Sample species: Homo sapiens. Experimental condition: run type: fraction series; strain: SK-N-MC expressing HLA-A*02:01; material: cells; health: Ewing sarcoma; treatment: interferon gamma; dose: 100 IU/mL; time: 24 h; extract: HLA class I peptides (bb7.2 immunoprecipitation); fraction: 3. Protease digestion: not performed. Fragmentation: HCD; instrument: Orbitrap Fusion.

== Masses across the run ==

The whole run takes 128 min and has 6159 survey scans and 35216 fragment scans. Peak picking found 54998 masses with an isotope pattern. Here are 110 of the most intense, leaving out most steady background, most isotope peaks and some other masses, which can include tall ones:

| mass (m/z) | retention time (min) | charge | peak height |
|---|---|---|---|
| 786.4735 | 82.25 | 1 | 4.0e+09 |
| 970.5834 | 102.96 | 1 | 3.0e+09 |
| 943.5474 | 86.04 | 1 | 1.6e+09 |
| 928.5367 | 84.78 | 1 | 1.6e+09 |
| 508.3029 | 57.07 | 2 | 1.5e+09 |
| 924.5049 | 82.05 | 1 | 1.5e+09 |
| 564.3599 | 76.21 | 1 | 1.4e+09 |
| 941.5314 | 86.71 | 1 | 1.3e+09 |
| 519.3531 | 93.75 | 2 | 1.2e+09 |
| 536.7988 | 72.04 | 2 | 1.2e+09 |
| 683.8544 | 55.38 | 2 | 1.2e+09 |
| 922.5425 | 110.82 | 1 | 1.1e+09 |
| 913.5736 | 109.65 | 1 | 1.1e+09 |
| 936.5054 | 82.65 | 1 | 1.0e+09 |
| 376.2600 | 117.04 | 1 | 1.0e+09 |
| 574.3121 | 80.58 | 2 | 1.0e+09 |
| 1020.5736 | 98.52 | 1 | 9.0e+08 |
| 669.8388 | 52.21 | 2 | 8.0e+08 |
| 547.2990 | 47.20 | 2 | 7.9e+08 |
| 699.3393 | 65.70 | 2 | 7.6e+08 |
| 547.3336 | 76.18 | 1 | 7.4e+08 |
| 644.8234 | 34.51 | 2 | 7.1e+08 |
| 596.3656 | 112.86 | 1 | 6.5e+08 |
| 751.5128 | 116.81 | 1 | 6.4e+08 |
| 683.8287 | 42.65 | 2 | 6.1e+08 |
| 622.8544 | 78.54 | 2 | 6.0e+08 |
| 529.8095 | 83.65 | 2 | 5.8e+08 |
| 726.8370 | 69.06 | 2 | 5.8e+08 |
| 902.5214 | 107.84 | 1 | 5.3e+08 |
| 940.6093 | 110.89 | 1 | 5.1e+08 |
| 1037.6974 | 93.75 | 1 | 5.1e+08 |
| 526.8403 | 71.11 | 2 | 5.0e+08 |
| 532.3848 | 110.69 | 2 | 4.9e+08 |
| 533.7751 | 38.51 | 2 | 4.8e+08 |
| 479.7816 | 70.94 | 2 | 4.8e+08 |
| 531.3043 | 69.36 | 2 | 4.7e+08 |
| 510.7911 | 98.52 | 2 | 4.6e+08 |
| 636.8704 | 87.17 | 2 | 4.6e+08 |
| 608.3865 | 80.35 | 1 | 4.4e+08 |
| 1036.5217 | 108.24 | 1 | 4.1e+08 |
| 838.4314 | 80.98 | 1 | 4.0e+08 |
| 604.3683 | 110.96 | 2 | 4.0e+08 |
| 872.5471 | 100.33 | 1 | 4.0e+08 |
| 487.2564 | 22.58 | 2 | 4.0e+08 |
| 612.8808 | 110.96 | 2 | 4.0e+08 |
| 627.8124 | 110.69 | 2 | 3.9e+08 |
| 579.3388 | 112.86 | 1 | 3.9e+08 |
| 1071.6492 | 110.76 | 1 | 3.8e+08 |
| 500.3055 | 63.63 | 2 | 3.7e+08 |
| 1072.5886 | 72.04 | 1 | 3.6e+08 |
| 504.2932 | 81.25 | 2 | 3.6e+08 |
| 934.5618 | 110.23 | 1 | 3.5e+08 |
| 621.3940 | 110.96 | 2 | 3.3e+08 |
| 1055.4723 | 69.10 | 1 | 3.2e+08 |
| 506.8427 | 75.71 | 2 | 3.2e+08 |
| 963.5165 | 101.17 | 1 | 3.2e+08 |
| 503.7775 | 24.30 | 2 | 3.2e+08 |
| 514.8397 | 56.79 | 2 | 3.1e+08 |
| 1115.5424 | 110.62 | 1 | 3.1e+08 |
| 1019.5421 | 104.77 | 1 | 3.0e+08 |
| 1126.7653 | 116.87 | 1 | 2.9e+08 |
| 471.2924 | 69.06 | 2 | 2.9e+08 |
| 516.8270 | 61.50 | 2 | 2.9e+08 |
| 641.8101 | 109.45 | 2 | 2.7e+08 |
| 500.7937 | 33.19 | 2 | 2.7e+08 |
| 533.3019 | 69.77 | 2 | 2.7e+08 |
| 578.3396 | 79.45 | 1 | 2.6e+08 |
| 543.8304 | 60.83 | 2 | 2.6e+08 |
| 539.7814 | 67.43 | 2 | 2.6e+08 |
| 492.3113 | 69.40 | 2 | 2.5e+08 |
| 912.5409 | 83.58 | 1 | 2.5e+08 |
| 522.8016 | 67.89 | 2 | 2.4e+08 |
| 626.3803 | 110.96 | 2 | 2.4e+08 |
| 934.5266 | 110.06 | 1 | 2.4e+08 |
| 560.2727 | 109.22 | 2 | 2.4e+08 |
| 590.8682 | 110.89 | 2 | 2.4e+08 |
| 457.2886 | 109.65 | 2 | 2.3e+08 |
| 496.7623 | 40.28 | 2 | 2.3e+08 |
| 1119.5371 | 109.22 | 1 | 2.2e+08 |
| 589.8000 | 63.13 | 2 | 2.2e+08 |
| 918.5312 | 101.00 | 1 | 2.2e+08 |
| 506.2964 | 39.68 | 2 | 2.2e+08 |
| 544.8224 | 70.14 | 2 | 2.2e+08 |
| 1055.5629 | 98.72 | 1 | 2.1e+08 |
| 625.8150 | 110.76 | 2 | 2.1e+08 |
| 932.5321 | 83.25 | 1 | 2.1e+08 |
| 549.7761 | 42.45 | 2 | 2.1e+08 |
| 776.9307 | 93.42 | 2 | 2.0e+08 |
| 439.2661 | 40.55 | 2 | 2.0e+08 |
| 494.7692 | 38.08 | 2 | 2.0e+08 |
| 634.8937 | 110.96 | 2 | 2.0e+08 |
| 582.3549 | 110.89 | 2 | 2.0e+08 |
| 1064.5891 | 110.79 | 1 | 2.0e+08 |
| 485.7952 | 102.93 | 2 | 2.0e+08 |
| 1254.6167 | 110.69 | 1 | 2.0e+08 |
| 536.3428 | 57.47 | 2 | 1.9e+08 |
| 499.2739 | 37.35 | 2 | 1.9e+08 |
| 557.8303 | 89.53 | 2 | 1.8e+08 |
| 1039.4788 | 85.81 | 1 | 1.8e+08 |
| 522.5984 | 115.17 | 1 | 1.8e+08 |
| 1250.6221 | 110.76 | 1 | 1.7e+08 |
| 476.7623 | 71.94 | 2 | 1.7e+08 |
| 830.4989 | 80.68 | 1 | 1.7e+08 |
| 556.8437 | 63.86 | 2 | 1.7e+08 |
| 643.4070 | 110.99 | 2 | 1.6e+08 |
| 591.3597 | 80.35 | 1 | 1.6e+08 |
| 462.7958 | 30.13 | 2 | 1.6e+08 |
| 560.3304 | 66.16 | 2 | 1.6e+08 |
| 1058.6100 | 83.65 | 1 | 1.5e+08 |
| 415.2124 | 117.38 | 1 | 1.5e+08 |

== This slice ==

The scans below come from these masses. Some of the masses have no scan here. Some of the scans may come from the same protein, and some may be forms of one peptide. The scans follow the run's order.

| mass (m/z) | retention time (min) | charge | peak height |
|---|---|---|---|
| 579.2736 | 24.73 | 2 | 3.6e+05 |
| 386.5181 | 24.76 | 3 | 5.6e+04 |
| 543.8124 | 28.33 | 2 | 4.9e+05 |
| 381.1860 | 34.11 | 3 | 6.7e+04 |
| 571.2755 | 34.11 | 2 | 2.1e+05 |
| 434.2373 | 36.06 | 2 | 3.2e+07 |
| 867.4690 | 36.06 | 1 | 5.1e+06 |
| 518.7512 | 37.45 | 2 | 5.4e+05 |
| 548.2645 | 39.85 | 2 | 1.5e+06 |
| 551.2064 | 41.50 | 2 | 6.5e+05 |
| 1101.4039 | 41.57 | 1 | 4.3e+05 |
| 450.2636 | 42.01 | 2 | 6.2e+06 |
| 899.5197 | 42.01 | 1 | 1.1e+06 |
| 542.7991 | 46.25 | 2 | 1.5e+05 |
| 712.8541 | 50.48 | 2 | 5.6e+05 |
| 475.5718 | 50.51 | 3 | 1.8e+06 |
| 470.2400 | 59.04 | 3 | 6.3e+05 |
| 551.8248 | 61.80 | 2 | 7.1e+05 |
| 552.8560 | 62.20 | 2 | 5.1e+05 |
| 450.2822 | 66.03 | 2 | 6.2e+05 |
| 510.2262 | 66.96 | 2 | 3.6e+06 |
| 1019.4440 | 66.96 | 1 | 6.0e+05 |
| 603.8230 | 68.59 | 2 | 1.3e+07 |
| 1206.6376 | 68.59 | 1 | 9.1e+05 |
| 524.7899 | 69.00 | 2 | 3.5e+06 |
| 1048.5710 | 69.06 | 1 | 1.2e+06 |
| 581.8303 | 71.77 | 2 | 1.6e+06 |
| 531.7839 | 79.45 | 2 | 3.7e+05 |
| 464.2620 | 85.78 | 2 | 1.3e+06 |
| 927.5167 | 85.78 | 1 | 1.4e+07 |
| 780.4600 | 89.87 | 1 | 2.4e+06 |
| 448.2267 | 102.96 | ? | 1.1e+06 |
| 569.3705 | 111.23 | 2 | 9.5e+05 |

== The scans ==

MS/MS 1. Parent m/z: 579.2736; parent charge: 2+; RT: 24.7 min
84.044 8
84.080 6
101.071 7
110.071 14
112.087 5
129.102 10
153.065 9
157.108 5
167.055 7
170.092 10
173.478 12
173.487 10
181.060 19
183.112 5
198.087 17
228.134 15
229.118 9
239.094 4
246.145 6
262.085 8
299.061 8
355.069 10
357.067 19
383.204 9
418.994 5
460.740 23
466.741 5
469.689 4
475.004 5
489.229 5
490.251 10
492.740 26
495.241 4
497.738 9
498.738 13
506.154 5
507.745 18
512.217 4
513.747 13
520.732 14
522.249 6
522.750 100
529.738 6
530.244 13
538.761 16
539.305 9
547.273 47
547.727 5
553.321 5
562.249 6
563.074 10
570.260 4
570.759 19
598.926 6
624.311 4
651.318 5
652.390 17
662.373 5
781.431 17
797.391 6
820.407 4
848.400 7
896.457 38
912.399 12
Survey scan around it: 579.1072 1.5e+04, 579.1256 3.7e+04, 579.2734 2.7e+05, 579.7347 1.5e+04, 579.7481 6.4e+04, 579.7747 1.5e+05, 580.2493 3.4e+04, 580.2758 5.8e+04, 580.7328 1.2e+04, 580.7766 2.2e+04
Peaks accounted for:
- 84.04: imm. E-H2O
- 101.07: imm. Q
- 110.07: imm. H
- 112.09: imm. R-NH3
- 198.09: b2-CH4SO
- 228.13: y2-H2O
- 229.12: y2-NH3
- 246.15: y2
- 262.09: b2
- 383.20: y3
- 490.25: y8-CH4SO++
- 506.15: b4
- 512.22: b8-NH3++
- 520.73: b8++
- 522.25: y8++
- 539.31: y4
- 547.27: parent-CH4SO++
- 570.76: parent-NH3++
- 652.39: y5
- 781.43: y6
- 848.40: b7-CH4SO
- 896.46: y7
- 912.40: b7
Potential peptides:
1. NM(+15.99)DELRHQV (99%)

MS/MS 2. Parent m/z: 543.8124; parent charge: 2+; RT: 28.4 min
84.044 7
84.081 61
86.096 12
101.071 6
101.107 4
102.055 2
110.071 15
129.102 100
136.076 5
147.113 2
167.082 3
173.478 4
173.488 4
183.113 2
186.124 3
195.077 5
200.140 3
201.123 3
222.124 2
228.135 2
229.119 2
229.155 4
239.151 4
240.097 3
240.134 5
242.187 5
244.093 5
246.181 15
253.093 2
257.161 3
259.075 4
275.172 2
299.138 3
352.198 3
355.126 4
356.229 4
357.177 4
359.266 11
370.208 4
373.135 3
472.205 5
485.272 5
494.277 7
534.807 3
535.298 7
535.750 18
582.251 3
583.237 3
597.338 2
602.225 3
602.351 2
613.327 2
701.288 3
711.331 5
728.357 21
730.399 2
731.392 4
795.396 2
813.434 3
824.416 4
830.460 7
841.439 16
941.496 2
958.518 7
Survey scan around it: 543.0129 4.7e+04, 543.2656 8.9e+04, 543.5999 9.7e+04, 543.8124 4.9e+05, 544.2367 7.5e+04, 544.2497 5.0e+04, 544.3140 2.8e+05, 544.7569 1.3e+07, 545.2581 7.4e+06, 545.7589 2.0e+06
Peaks accounted for:
- 84.04: imm. E-H2O
- 84.08: imm. K-NH3
- 86.10: imm. L/I
- 101.07: imm. Q
- 101.11: a1
- 102.06: imm. E
- 229.16: y2-NH3
- 239.15: b2-H2O
- 240.13: b2-NH3
- 246.18: y2
- 257.16: b2
- 355.13: int(EQD-H2O)
- 356.23: b3
- 357.18: int(QVE)
- 359.27: y3
- 373.14: int(EQD)
- 472.21: int(VEQD)
- 485.27: b4
- 534.81: parent-H2O++
- 535.30: parent-NH3++
- 602.35: y5
- 613.33: b5
- 711.33: b6-NH3
- 728.36: b6
- 731.39: y6
- 813.43: y7-NH3
- 824.42: b7-NH3
- 830.46: y7
- 841.44: b7
- 941.50: y8-NH3
- 958.52: y8
Potential peptides:
1. KQVEQDIKV (99%)

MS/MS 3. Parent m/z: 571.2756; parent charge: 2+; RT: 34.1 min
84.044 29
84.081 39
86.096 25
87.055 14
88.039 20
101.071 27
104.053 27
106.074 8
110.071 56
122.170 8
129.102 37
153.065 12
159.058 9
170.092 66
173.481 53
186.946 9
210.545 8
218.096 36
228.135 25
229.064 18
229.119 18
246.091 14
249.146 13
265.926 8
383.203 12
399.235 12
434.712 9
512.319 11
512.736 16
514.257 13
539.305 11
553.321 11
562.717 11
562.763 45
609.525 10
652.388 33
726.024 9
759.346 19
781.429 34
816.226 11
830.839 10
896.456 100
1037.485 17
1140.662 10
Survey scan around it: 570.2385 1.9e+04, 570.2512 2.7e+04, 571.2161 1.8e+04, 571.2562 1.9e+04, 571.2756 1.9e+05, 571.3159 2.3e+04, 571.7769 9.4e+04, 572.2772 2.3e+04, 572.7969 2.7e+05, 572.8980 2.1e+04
Against scan 1, the neutral mass is about 16.00 Da lighter. Shared peaks include that scan's y3, y4, y5, y6 and y7. Shifted by that mass, divided by the ion's charge: that scan's b2 to 246.09, b8++ to 512.74, y8++ to 514.26.
Peaks accounted for:
- 84.04: imm. E-H2O
- 86.10: imm. L/I
- 87.06: a1
- 88.04: imm. D
- 101.07: imm. Q
- 104.05: imm. M
- 110.07: imm. H
- 218.10: a2
- 228.14: y2-H2O
- 229.06: b2-NH3
- 229.12: y2-NH3
- 246.09: b2
- 383.20: y3
- 399.24: int(ELR)
- 512.74: b8++
- 514.26: y8++
- 539.31: y4
- 562.76: parent-NH3++
- 652.39: y5
- 759.35: b6
- 781.43: y6
- 896.46: y7
Potential peptides:
1. NMDELRHQV (99%)

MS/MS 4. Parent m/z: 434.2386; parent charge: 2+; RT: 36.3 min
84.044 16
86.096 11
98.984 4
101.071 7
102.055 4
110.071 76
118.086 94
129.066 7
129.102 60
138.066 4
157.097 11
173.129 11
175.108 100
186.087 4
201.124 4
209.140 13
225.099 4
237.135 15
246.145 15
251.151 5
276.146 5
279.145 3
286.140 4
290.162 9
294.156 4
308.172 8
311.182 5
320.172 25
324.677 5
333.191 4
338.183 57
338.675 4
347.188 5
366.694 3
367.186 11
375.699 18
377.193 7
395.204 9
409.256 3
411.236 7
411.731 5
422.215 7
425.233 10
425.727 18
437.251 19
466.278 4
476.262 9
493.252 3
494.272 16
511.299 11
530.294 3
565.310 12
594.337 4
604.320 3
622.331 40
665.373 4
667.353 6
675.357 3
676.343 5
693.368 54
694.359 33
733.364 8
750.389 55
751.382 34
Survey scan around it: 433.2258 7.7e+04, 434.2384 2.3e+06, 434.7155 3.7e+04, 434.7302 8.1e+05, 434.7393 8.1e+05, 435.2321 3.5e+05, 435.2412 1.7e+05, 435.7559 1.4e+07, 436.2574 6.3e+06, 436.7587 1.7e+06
Peaks accounted for:
- 84.04: imm. Q-NH3
- 86.10: imm. L/I
- 101.07: imm. Q
- 110.07: imm. H
- 118.09: y1
- 129.07: int(AG)
- 157.10: y2-H2O
- 173.13: a2
- 175.11: y2
- 186.09: int(GQ)
- 201.12: b2
- 209.14: int(HV-CO)
- 237.14: int(HV)
- 246.15: y3
- 251.15: int(IH)
- 294.16: int(HVG)
- 320.17: b3-H2O
- 338.18: b3
- 338.68: b7-NH3++
- 347.19: b7++
- 366.69: b8-H2O++
- 367.19: b8-NH3++
- 375.70: b8++
- 409.26: a4
- 422.22: int(HVGQ)
- 425.23: parent-H2O++
- 425.73: parent-NH3++
- 437.25: b4
- 466.28: a5
- 476.26: b5-H2O
- 494.27: b5
- 530.29: y6
- 594.34: a6
- 604.32: b6-H2O
- 622.33: b6
- 665.37: a7
- 667.35: y7
- 675.36: b7-H2O
- 676.34: b7-NH3
- 693.37: b7
- 733.36: b8-NH3
- 750.39: b8
Potential peptides:
1. SIHVGQAGV (99%)

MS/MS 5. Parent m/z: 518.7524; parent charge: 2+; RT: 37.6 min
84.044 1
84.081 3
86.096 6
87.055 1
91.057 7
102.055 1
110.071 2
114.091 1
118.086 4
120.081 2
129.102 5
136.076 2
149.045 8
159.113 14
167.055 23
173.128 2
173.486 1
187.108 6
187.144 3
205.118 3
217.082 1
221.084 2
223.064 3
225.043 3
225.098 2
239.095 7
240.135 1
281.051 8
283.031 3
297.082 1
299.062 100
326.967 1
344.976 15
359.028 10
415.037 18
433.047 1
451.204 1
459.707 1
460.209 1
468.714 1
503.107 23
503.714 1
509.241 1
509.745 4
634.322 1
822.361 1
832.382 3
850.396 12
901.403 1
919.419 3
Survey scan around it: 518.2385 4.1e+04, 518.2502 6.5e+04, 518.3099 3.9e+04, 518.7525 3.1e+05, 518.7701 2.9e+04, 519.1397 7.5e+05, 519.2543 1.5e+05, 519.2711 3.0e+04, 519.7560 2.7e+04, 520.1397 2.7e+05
Peaks accounted for:
- 84.04: imm. E-H2O
- 86.10: imm. L/I
- 102.06: imm. E
- 110.07: imm. H
- 118.09: y1
- 136.08: imm. Y
- 187.11: y2-H2O
- 187.14: a2
- 205.12: y2
- 451.20: b8-H2O++
- 460.21: b8++
- 509.75: parent-H2O++
- 822.36: y7
- 832.38: b7
- 901.40: b8-H2O
- 919.42: b8
Potential peptides:
1. TLSHYTESV (90%)

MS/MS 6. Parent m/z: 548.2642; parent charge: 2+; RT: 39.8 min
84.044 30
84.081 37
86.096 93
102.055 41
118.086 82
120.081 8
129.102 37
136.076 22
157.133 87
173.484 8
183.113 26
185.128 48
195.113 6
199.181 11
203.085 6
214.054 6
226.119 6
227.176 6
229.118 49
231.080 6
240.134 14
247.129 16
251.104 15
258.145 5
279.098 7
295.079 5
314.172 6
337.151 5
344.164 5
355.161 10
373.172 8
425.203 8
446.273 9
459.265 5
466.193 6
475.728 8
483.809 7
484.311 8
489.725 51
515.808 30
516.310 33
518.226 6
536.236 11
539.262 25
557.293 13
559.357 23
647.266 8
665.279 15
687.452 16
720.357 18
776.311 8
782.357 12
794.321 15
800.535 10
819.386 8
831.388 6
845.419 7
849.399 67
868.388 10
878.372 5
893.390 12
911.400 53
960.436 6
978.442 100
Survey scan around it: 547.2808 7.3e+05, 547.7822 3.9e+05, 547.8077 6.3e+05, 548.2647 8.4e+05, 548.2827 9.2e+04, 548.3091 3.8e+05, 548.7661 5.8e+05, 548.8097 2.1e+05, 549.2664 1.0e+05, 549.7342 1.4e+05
Peaks accounted for:
- 84.04: imm. E-H2O
- 84.08: imm. K-NH3
- 86.10: imm. L/I
- 102.06: imm. E
- 118.09: y1
- 136.08: imm. Y
- 157.13: a2
- 185.13: b2
- 229.12: y2-H2O
- 240.13: int(EK-H2O)
- 247.13: y2
- 251.10: int(DY-CO)
- 258.15: int(EK)
- 279.10: int(DY)
- 314.17: b3
- 355.16: int(EKD-H2O)
- 373.17: int(EKD)
- 425.20: b7++
- 489.73: b8++
- 536.24: int(EKDY)
- 539.26: parent-H2O++
- 557.29: b5
- 720.36: b6
- 782.36: y6
- 831.39: b7-H2O
- 849.40: b7
- 893.39: y7-H2O
- 911.40: y7
- 960.44: b8-H2O
- 978.44: b8
Potential peptides:
1. ALEKDYEEV (99%)

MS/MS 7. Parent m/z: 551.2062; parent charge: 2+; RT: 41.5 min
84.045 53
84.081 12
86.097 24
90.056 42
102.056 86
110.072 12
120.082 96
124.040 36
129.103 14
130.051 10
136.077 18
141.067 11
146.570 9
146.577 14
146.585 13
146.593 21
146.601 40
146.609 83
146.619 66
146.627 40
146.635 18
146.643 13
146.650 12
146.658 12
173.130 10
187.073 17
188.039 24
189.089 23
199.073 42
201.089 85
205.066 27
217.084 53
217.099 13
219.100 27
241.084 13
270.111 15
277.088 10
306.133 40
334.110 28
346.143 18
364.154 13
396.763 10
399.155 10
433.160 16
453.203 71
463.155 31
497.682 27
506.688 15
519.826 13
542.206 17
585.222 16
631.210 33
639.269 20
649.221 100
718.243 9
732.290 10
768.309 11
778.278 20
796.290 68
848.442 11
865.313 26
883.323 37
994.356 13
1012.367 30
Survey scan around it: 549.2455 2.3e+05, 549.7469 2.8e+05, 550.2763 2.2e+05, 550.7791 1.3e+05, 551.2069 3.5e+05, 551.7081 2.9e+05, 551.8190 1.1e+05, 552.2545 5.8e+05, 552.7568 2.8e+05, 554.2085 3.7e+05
Peaks accounted for:
- 84.05: imm. E-H2O
- 90.06: y1
- 102.06: imm. E
- 120.08: imm. F
- 141.07: b2-CH4SO
- 187.07: int(EG)
- 189.09: int(SE-CO)
- 199.07: int(SE-H2O)
- 201.09: y2-H2O
- 205.07: b2
- 217.08: int(SE)
- 219.10: y2
- 270.11: b3-CH4SO
- 277.09: int(M(+15.99)E)
- 306.13: y3
- 334.11: b3
- 346.14: int(EFS-H2O)
- 364.15: int(EFS)
- 399.16: b4-CH4SO
- 453.20: y4
- 463.16: b4
- 542.21: parent-H2O++
- 585.22: b6-CH4SO
- 631.21: b6-H2O
- 639.27: y6
- 649.22: b6
- 732.29: b7-CH4SO
- 768.31: y7
- 778.28: b7-H2O
- 796.29: b7
- 865.31: b8-H2O
- 883.32: b8
- 994.36: b9-H2O
- 1012.37: b9
Potential peptides:
1. GM(+15.99)EEGEFSEA (99%)

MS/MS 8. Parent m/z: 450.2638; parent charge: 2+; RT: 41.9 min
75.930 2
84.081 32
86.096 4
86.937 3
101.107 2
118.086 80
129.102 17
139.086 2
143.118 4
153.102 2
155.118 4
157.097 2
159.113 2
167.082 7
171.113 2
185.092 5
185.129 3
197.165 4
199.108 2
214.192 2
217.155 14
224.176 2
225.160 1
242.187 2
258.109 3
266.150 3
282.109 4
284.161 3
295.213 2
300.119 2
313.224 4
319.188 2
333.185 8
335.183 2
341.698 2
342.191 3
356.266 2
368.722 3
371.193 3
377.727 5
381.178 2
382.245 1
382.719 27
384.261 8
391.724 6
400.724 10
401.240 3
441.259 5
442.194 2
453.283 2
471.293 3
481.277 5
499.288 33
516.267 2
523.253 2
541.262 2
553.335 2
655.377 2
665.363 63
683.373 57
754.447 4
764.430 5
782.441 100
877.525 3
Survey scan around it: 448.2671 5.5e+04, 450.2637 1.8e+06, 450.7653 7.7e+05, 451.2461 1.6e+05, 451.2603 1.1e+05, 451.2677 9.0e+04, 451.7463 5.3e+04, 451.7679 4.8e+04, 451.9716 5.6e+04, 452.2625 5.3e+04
Peaks accounted for:
- 84.08: imm. K-NH3
- 86.10: imm. L/I
- 101.11: a1
- 118.09: y1
- 157.10: int(PS-CO)
- 167.08: int(PS-H2O)
- 185.09: int(PS)
- 185.13: int(LA)
- 214.19: a2
- 217.16: y2
- 224.18: b2-H2O
- 225.16: b2-NH3
- 242.19: b2
- 258.11: int(AAD)
- 266.15: int(PSV-H2O)
- 282.11: int(DPS-H2O)
- 284.16: int(PSV)
- 295.21: b3-H2O
- 300.12: int(DPS)
- 313.22: b3
- 333.19: b7-H2O++
- 342.19: b7++
- 356.27: a4
- 371.19: int(LAAD)
- 382.72: b8-H2O++
- 384.26: b4
- 391.72: b8++
- 401.24: y4
- 441.26: parent-H2O++
- 471.29: a5
- 481.28: b5-H2O
- 499.29: b5
- 516.27: y5
- 655.38: a7
- 665.36: b7-H2O
- 683.37: b7
- 754.45: a8
- 764.43: b8-H2O
- 782.44: b8
Potential peptides:
1. KLAADPSVV (99%)

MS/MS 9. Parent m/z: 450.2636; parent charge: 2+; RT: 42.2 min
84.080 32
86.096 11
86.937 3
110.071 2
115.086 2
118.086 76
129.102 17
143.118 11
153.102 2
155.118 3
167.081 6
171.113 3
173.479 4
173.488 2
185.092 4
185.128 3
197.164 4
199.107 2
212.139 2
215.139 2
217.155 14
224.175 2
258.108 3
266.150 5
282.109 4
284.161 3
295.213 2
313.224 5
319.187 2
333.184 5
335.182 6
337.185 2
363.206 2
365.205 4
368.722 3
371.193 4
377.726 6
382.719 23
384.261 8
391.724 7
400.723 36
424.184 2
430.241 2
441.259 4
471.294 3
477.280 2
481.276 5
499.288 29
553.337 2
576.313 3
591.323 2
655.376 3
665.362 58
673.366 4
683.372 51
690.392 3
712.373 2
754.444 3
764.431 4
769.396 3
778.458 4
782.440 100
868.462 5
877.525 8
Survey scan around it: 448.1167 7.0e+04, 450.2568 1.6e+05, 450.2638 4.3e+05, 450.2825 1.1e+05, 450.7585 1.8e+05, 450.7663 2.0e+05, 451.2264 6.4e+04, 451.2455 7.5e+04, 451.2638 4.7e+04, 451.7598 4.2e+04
Same precursor as scan 8 and at about the same time. Recurring here: that scan's b3, b4, b5, b7, b8, b8++, y1 and y2.
Peaks accounted for:
- 84.08: imm. K-NH3
- 86.10: imm. L/I
- 118.09: y1
- 167.08: int(PS-H2O)
- 185.09: int(PS)
- 185.13: int(LA)
- 217.16: y2
- 224.18: b2-H2O
- 258.11: int(AAD)
- 266.15: int(PSV-H2O)
- 284.16: int(PSV)
- 295.21: b3-H2O
- 313.22: b3
- 333.18: b7-H2O++
- 371.19: int(LAAD)
- 382.72: b8-H2O++
- 384.26: b4
- 391.72: b8++
- 441.26: parent-H2O++
- 471.29: a5
- 481.28: b5-H2O
- 499.29: b5
- 655.38: a7
- 665.36: b7-H2O
- 683.37: b7
- 754.44: a8
- 764.43: b8-H2O
- 782.44: b8
Potential peptides:
1. KLAADPSVV (99%)

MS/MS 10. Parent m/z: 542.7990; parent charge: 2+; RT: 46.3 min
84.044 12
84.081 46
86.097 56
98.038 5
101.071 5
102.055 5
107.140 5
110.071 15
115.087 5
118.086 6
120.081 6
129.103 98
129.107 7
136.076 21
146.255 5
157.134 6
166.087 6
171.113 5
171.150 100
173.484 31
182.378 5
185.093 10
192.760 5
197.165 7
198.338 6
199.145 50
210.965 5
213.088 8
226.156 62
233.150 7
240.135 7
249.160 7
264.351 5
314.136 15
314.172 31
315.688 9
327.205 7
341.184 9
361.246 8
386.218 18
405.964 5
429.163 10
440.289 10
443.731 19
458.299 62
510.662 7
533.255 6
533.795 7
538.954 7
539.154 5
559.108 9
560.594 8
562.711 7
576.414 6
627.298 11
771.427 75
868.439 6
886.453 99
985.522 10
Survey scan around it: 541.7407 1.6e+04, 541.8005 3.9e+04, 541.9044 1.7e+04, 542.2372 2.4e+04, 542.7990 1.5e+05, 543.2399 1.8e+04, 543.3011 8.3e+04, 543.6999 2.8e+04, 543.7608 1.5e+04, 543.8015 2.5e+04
Peaks accounted for:
- 84.08: imm. K-NH3
- 86.10: imm. L/I
- 171.15: a2
- 185.09: int(DP-CO)
- 199.15: b2
- 213.09: int(DP)
- 226.16: int(PK)
- 233.15: y2
- 314.14: int(DPT)
- 314.17: b3
- 327.21: int(PKT)
- 341.18: int(DPK)
- 361.25: y3
- 386.22: y7++
- 429.16: int(DPTD)
- 440.29: y4-H2O
- 443.73: y8++
- 458.30: y4
- 533.80: parent-H2O++
- 627.30: b6
- 771.43: y7
- 868.44: y8-H2O
- 886.45: y8
- 985.52: y9
Potential peptides:
1. VVDPTDPKTL (99%)

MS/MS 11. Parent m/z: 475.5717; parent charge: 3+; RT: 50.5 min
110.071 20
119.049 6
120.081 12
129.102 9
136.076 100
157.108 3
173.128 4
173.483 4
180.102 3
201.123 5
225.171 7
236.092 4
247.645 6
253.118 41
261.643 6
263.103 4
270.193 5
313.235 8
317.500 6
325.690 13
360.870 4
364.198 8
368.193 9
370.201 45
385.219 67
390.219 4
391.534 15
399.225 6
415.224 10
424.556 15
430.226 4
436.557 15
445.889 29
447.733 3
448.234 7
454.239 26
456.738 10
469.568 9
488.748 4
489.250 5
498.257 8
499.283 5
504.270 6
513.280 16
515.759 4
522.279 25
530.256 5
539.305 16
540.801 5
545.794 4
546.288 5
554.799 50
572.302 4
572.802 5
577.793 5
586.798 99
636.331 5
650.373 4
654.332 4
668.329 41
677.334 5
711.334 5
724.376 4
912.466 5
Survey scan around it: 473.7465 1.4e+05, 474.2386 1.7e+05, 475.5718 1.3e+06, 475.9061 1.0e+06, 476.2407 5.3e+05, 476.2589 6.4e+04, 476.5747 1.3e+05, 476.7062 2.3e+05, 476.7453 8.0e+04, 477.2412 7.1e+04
Peaks accounted for:
- 110.07: imm. H
- 120.08: imm. F
- 136.08: imm. Y
- 253.12: y2
- 261.64: b4++
- 263.10: int(FD)
- 270.19: b2
- 325.69: b5++
- 368.19: b3-NH3
- 385.22: b3
- 390.22: b6-H2O++
- 399.23: b6++
- 447.73: b7-H2O++
- 454.24: parent-CH4SO+++
- 456.74: b7++
- 469.57: parent-H2O+++
- 504.27: b4-H2O
- 513.28: b8++
- 522.28: b4
- 577.79: b9-H2O++
- 586.80: b9++
- 650.37: b5
- 668.33: b10++
- 711.33: y6-CH4SO
- 912.47: b7
Potential peptides:
1. RLDHKFDLM(+15.99)YA (99%)

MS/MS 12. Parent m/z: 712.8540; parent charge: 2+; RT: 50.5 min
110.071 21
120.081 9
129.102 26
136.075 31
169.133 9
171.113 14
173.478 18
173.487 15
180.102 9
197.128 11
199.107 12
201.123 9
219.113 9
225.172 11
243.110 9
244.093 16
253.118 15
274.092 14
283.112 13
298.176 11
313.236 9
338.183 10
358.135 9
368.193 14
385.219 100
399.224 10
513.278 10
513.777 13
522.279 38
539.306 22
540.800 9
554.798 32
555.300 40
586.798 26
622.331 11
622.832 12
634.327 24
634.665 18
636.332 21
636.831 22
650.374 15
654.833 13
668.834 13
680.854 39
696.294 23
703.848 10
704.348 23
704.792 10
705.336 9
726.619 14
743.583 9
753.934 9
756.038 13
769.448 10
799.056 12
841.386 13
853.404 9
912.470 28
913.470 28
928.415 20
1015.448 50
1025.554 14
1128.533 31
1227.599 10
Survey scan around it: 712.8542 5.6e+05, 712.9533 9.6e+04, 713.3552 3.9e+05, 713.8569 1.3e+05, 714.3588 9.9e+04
Same neutral mass as scan 11, in a different charge state and at about the same time. Shared peaks include scan 11's b3, b4, b5, b6++, b7, b8++, b9++ and y2.
Peaks accounted for:
- 110.07: imm. H
- 120.08: imm. F
- 136.08: imm. Y
- 253.12: y2
- 368.19: b3-NH3
- 385.22: b3
- 399.22: b6++
- 513.28: b8++
- 513.78: b8++ M+1
- 522.28: b4
- 586.80: b9++
- 650.37: b5
- 680.85: parent-CH4SO++
- 703.85: parent-H2O++
- 912.47: b7
- 913.47: b7 M+1
- 1025.55: b8
Potential peptides:
1. RLDHKFDLM(+15.99)YA (99%)

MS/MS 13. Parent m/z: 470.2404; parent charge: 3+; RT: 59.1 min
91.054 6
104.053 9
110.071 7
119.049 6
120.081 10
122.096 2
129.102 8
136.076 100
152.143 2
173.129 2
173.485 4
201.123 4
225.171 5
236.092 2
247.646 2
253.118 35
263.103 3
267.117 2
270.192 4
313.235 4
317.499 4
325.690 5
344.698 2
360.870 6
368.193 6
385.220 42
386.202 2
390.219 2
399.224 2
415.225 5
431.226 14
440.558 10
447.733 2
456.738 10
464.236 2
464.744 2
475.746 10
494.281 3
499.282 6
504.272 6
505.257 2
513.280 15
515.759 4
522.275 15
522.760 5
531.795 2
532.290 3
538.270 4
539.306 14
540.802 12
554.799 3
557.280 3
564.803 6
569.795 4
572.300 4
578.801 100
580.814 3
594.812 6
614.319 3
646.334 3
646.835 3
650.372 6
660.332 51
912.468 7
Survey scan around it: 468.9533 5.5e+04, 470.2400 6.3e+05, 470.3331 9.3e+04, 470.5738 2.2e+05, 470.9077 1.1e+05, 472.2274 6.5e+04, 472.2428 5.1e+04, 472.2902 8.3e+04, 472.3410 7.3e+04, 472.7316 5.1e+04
Against scan 11, the neutral mass is about 15.99 Da lighter. Shared peaks include that scan's b4, b5, b5++, b6++, b7, b7++, b8++ and y2. Shifted by that mass, divided by the ion's charge: scan 11's b9++ to 578.80, b10++ to 660.33.
Peaks accounted for:
- 104.05: imm. M
- 110.07: imm. H
- 120.08: imm. F
- 136.08: imm. Y
- 253.12: y2
- 263.10: int(FD)
- 270.19: b2
- 325.69: b5++
- 368.19: b3-NH3
- 385.22: b3
- 390.22: b6-H2O++
- 399.22: b6++
- 447.73: b7-H2O++
- 456.74: b7++
- 464.24: parent-H2O+++
- 494.28: a4
- 504.27: b4-H2O
- 505.26: b4-NH3
- 513.28: b8++
- 522.28: b4
- 569.80: b9-H2O++
- 578.80: b9++
- 650.37: b5
- 660.33: b10++
- 912.47: b7
Potential peptides:
1. RLDHKFDLMYA (99%)

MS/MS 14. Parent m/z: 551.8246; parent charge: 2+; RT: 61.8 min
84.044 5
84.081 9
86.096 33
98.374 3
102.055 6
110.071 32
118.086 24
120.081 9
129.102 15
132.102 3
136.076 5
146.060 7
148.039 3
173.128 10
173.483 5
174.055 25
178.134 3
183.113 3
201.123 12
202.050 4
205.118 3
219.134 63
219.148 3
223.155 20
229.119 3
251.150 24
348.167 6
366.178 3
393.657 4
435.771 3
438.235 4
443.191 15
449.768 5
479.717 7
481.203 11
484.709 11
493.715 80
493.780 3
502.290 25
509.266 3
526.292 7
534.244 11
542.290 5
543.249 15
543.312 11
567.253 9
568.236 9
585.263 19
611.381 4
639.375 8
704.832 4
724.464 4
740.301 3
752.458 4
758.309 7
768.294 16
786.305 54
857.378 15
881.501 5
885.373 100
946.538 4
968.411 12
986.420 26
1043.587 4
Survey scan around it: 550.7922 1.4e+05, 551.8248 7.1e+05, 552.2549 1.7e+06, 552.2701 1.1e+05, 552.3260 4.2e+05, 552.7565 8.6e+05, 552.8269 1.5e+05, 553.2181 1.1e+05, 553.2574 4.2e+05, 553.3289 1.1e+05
Peaks accounted for:
- 84.04: imm. E-H2O
- 86.10: imm. L/I
- 102.06: imm. E
- 118.09: y1
- 205.12: y2
- 449.77: b7++
- 526.29: b4-NH3
- 639.38: b5-NH3
- 752.46: b6-NH3
- 881.50: b7-NH3
- 946.54: y8
Potential peptides:
1. RMVRLLESV (90%)

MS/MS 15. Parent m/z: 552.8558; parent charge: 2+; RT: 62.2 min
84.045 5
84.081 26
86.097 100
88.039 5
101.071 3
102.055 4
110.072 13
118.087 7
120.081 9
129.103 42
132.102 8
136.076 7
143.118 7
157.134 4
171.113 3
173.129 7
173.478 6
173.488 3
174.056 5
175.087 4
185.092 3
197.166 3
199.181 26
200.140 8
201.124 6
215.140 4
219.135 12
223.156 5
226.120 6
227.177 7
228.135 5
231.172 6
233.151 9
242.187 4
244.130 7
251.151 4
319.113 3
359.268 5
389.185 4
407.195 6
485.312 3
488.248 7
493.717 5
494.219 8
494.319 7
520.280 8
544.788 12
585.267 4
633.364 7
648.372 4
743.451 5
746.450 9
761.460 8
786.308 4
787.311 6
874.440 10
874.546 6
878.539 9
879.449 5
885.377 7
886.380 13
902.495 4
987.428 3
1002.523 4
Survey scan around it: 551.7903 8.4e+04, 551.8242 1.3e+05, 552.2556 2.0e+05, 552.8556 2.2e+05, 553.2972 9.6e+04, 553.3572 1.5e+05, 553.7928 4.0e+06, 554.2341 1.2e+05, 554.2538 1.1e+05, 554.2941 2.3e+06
Peaks accounted for:
- 84.08: imm. K-NH3
- 86.10: imm. L/I
- 88.04: imm. D
- 118.09: y1
- 136.08: imm. Y
- 199.18: a2
- 227.18: b2
- 231.17: y2
- 359.27: y3
- 407.20: int(DKY)
- 485.31: b8-H2O++
- 494.32: b8++
- 520.28: int(IDKY)
- 633.36: b5
- 746.45: b6
- 874.55: b7
- 878.54: y7
Potential peptides:
1. IIDKYIKLV (99%)

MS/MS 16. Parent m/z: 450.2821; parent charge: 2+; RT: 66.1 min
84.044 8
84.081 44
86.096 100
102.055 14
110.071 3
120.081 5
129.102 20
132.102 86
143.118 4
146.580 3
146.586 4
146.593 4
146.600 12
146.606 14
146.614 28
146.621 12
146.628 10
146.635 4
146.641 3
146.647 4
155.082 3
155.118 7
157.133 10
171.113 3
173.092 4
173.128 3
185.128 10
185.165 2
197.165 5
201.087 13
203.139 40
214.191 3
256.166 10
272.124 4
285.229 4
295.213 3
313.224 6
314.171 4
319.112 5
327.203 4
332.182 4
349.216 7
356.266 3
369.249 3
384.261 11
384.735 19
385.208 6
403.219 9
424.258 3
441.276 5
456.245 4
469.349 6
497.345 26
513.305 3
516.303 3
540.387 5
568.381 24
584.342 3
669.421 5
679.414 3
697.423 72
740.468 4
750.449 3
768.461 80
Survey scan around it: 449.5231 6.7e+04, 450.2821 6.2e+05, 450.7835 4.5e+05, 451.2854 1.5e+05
Peaks accounted for:
- 84.04: imm. E-H2O
- 84.08: imm. K-NH3
- 86.10: imm. L/I
- 102.06: imm. E
- 132.10: y1
- 173.09: int(AE-CO)
- 185.13: y2-H2O
- 201.09: int(AE)
- 203.14: y2
- 214.19: a2
- 256.17: int(LAA)
- 272.12: int(AEA)
- 285.23: a3
- 295.21: b3-H2O
- 313.22: b3
- 314.17: y3-H2O
- 327.20: int(AALA)
- 332.18: y3
- 349.22: b7++
- 356.27: a4
- 369.25: int(LAAL)
- 384.26: b4
- 384.74: b8++
- 385.21: y4-H2O
- 403.22: y4
- 441.28: parent-H2O++
- 469.35: a5
- 497.35: b5
- 516.30: y5
- 540.39: a6
- 568.38: b6
- 679.41: b7-H2O
- 697.42: b7
- 740.47: a8
- 750.45: b8-H2O
- 768.46: b8
Potential peptides:
1. KLAALAEAL (99%)

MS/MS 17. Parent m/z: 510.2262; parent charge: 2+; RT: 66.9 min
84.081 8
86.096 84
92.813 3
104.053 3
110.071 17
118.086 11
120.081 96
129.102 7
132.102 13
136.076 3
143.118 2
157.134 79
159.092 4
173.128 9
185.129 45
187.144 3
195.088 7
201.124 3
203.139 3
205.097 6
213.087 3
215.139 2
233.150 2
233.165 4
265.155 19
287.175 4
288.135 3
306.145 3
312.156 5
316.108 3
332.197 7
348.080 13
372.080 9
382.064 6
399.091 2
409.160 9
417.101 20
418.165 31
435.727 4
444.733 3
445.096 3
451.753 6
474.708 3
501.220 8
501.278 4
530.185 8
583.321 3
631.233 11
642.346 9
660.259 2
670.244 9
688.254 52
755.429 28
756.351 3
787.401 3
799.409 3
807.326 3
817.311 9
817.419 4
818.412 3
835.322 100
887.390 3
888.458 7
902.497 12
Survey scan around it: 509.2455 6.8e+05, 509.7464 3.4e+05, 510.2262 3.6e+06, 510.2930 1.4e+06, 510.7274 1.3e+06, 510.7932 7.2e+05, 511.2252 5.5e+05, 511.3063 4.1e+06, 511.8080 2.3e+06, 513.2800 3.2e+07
Peaks accounted for:
- 86.10: imm. L/I
- 104.05: imm. M
- 110.07: imm. H
- 120.08: imm. F
- 157.13: a2
- 185.13: b2
- 332.20: b3
- 409.16: y7-H2O++
- 418.17: y7++
- 474.71: y8++
- 501.22: parent-H2O++
- 670.24: y6-H2O
- 688.25: y6
- 756.35: b7
- 817.31: y7-H2O
- 835.32: y7
- 887.39: b8
Potential peptides:
1. ALFSPCHMN (85%)

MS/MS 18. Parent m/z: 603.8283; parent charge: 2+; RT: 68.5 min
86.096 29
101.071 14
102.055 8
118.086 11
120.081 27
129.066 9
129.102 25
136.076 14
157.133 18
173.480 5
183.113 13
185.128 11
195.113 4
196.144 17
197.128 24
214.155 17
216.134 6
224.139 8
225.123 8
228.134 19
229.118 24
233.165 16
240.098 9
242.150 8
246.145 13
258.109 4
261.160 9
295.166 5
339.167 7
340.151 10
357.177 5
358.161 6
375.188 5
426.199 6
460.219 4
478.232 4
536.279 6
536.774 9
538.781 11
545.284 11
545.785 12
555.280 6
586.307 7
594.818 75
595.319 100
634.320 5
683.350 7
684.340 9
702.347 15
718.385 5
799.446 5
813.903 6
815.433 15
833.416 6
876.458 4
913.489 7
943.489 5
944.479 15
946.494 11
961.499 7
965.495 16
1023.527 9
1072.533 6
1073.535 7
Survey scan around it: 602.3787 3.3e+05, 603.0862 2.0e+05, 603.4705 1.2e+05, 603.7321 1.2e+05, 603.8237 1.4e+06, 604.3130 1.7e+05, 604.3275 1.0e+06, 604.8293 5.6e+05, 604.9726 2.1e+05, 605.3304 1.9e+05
Peaks accounted for:
- 86.10: imm. L/I
- 101.07: a1
- 102.06: imm. E
- 118.09: y1
- 120.08: imm. F
- 214.16: a2
- 216.13: int(SK)
- 224.14: b2-H2O
- 225.12: b2-NH3
- 228.13: y2-H2O
- 229.12: y2-NH3
- 233.17: int(FL-CO)
- 240.10: int(EQ-H2O)
- 242.15: b2
- 246.15: y2
- 258.11: int(EQ)
- 261.16: int(FL)
- 339.17: b3-H2O
- 340.15: b3-NH3
- 357.18: b3
- 358.16: y3-NH3
- 375.19: y3
- 426.20: b4-H2O
- 478.23: int(DSKF)
- 536.28: b9-H2O++
- 536.77: b9-NH3++
- 545.28: b9++
- 545.79: b9++ M+1
- 555.28: b5-NH3
- 594.82: parent-H2O++
- 595.32: parent-H2O++ M+1
- 702.35: b6-NH3
- 815.43: b7-NH3
- 943.49: b8-H2O
- 944.48: b8-NH3
- 961.50: b8
- 965.50: y8
- 1072.53: b9-NH3
- 1073.54: b9-NH3 M+1
Potential peptides:
1. QLDSKFLEQV (85%)

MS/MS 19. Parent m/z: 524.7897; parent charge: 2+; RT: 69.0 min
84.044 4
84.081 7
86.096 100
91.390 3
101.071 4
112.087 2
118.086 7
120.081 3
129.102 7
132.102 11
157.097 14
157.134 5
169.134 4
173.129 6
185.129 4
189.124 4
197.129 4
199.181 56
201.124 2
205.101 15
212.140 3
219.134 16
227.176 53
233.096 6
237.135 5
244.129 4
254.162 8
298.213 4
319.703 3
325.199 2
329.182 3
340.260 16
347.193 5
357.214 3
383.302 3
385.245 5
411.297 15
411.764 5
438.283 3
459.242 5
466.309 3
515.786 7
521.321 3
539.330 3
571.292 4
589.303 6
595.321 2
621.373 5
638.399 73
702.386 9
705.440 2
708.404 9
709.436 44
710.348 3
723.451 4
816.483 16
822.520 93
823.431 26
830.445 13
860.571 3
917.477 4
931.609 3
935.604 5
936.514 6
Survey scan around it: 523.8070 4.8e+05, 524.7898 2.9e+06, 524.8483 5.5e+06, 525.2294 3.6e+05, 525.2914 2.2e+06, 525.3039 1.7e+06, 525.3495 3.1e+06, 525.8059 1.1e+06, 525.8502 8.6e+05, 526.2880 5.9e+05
Peaks accounted for:
- 84.04: imm. Q-NH3
- 84.08: imm. K-NH3
- 86.10: imm. L/I
- 101.07: imm. Q
- 132.10: y1
- 201.12: y2-H2O
- 205.10: a2
- 219.13: y2
- 233.10: b2
- 329.18: y3-H2O
- 347.19: y3
- 357.21: int(DKL)
- 459.24: b8++
- 515.79: parent-H2O++
- 571.29: b5-H2O
- 589.30: b5
- 702.39: b6
- 816.48: y7
- 830.45: b7
- 917.48: b8
Potential peptides:
1. TMDKLIQSI (99%)
Probably mixed in: LLLAPRPVAV, charge 2, m/z 524.85; its peaks: y1 118.09, y2 189.12, b2 227.18, b3 340.26, y4 385.25, b4 411.30, y6 638.40, y7 709.44, y8 822.52, b8 860.57, b9 931.61, y9 935.60

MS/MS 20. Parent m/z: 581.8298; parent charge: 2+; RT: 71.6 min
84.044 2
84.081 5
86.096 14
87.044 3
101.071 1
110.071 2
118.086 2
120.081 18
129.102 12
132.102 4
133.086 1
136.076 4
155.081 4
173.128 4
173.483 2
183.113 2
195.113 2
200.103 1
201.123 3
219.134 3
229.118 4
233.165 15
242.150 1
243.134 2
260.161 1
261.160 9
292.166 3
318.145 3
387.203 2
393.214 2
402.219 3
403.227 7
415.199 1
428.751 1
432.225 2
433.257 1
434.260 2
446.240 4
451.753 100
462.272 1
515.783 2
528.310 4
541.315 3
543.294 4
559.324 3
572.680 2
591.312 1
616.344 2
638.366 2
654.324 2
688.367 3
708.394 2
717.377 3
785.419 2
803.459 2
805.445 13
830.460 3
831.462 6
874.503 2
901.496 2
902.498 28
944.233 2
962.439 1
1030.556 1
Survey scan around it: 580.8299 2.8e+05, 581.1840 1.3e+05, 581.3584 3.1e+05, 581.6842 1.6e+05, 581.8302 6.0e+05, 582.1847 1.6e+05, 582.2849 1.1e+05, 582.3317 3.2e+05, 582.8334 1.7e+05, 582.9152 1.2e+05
Peaks accounted for:
- 84.04: imm. E-H2O
- 84.08: imm. K-NH3
- 86.10: imm. L/I
- 118.09: y1
- 120.08: imm. F
- 136.08: imm. Y
- 155.08: int(PG)
- 195.11: int(PP)
- 229.12: y2-H2O
- 233.17: a2
- 243.13: int(IE)
- 261.16: b2
- 292.17: int(YK)
- 318.15: int(PGY)
- 403.23: y7++
- 415.20: int(PPGY)
- 446.24: int(PGYK)
- 451.75: y8++
- 462.27: int(GYKI)
- 543.29: int(PPGYK)
- 559.32: int(PGYKI)
- 688.37: int(PGYKIE)
- 708.39: y6
- 805.45: y7
- 902.50: y8
Potential peptides:
1. FLPPGYKIEV (99%)

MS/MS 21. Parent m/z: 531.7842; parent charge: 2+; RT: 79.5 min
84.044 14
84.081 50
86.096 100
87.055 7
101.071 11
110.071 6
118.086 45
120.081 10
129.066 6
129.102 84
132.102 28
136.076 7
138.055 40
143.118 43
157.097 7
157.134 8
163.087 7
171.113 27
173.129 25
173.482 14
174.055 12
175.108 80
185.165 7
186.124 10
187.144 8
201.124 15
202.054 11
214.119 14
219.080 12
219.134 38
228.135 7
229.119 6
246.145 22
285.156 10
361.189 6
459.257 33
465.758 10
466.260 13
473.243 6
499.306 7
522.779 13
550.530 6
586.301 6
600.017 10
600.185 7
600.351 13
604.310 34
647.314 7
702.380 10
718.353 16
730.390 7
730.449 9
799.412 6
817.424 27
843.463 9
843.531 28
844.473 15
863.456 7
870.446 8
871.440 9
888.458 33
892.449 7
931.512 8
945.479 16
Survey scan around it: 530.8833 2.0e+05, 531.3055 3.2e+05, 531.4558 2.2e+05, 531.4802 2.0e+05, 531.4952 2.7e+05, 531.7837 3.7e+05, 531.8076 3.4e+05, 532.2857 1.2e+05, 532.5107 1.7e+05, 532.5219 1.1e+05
Peaks accounted for: none made
Potential peptides: unknown

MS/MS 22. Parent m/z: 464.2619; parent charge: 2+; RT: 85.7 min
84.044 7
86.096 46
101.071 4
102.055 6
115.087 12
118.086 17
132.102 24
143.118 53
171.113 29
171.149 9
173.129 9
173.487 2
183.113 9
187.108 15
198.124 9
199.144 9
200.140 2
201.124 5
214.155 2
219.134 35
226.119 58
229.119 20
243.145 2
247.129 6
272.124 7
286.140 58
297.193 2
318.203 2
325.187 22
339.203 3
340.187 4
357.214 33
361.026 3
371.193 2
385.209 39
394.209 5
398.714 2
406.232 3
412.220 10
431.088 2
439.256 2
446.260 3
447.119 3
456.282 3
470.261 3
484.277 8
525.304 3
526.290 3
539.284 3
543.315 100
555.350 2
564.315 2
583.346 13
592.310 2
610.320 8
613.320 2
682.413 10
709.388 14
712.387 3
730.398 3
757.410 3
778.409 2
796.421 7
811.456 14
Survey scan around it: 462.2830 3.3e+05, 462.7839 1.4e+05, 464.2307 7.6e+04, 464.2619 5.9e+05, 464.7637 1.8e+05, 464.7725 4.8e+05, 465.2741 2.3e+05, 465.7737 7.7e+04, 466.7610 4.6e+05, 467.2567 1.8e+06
Peaks accounted for:
- 84.04: imm. Q-NH3
- 86.10: imm. L/I
- 101.07: imm. Q
- 132.10: y1
- 143.12: a2
- 171.11: b2
- 187.11: int(VS)
- 198.12: int(PQ-CO)
- 201.12: y2-H2O
- 219.13: y2
- 226.12: int(PQ)
- 229.12: int(LD)
- 286.14: b3
- 318.20: y3
- 325.19: int(VPQ)
- 357.21: a4
- 385.21: b4
- 412.22: int(PQVS)
- 446.26: y4
- 525.30: y5-H2O
- 526.29: y5-NH3
- 543.32: y5
- 592.31: b6-H2O
- 610.32: b6
- 709.39: b7
- 757.41: y7
- 778.41: b8-H2O
- 796.42: b8
Potential peptides:
1. GLDVPQVSL (99%)
Probably mixed in: VVVGDLVEV, charge 2, m/z 464.77; its peaks: y1 118.09, b2 199.14, y2 247.13, b5 470.26, b6 583.35, b7 682.41, y7 730.40, b8 811.46

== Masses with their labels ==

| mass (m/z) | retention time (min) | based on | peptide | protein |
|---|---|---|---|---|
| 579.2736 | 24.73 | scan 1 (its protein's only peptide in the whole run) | NM(+15.99)DELRHQV | UBALD2 (rests on one peptide) |
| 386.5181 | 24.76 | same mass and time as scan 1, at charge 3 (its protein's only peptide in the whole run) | NM(+15.99)DELRHQV | UBALD2 (rests on one peptide) |
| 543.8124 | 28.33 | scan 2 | KQVEQDIKV | TRIM24 |
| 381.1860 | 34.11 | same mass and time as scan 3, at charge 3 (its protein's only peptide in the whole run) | NMDELRHQV | UBALD2 (rests on one peptide) |
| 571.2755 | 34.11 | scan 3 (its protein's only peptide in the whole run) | NMDELRHQV | UBALD2 (rests on one peptide) |
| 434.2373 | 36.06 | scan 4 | SIHVGQAGV | TUBA1A (or a close relative) |
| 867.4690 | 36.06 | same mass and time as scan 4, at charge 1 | SIHVGQAGV | TUBA1A (or a close relative) |
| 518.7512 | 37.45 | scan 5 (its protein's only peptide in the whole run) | TLSHYTESV | TSC22D1 (rests on one peptide) |
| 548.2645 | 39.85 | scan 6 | ALEKDYEEV | TUBA1A (or a close relative) |
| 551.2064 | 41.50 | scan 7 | GM(+15.99)EEGEFSEA | TUBA1A (or a close relative) |
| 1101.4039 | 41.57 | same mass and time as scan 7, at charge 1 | GM(+15.99)EEGEFSEA | TUBA1A (or a close relative) |
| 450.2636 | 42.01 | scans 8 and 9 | KLAADPSVV | KYAT3 |
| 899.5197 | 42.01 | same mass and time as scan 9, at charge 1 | KLAADPSVV | KYAT3 |
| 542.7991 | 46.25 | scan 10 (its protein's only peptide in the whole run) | VVDPTDPKTL | PARP6 (rests on one peptide) |
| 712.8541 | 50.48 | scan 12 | RLDHKFDLM(+15.99)YA | TUBA1A (or a close relative) |
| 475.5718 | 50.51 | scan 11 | RLDHKFDLM(+15.99)YA | TUBA1A (or a close relative) |
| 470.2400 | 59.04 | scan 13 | RLDHKFDLMYA | TUBA1A (or a close relative) |
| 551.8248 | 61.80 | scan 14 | RMVRLLESV | KYAT3 |
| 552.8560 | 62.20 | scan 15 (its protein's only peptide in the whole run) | IIDKYIKLV | RETSAT (rests on one peptide) |
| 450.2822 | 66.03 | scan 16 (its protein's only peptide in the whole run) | KLAALAEAL | SHQ1 (rests on one peptide) |
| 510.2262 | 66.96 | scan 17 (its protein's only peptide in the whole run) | ALFSPCHMN | ACTRT3 (rests on one peptide) |
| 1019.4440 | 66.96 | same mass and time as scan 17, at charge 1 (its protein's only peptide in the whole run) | ALFSPCHMN | ACTRT3 (rests on one peptide) |
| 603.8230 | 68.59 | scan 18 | QLDSKFLEQV | STAT1 |
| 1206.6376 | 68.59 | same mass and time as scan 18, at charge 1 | QLDSKFLEQV | STAT1 |
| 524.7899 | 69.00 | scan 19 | TMDKLIQSI | SIN3A |
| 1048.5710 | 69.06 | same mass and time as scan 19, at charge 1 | TMDKLIQSI | SIN3A |
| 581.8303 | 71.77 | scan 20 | FLPPGYKIEV | SIN3A |
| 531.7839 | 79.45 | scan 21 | unknown | - |
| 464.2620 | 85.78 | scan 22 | GLDVPQVSL | EIF4A3 |
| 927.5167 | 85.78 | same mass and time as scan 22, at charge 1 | GLDVPQVSL | EIF4A3 |
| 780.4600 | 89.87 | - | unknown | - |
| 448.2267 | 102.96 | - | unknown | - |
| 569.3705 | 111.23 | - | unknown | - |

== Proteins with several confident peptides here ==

- Scans 4, 6, 7, 11, 12 and 13: 4 peptides of Tubulin alpha-1A chain (TUBA1A, Q71U36). These scans cover residues 6-14, 390-400, 412-421 and 427-435 of its 451 residues. Each could also come from a close relative.
- Scans 8, 9 and 14: 2 peptides of Kynurenine--oxoglutarate transaminase 3 (KYAT3, Q6YP21). These scans cover residues 58-66 and 352-360 of its 454 residues.
- Scans 19 and 20: 2 peptides of Paired amphipathic helix protein Sin3a (SIN3A, Q96ST3). These scans cover residues 185-194 and 996-1004 of its 1273 residues.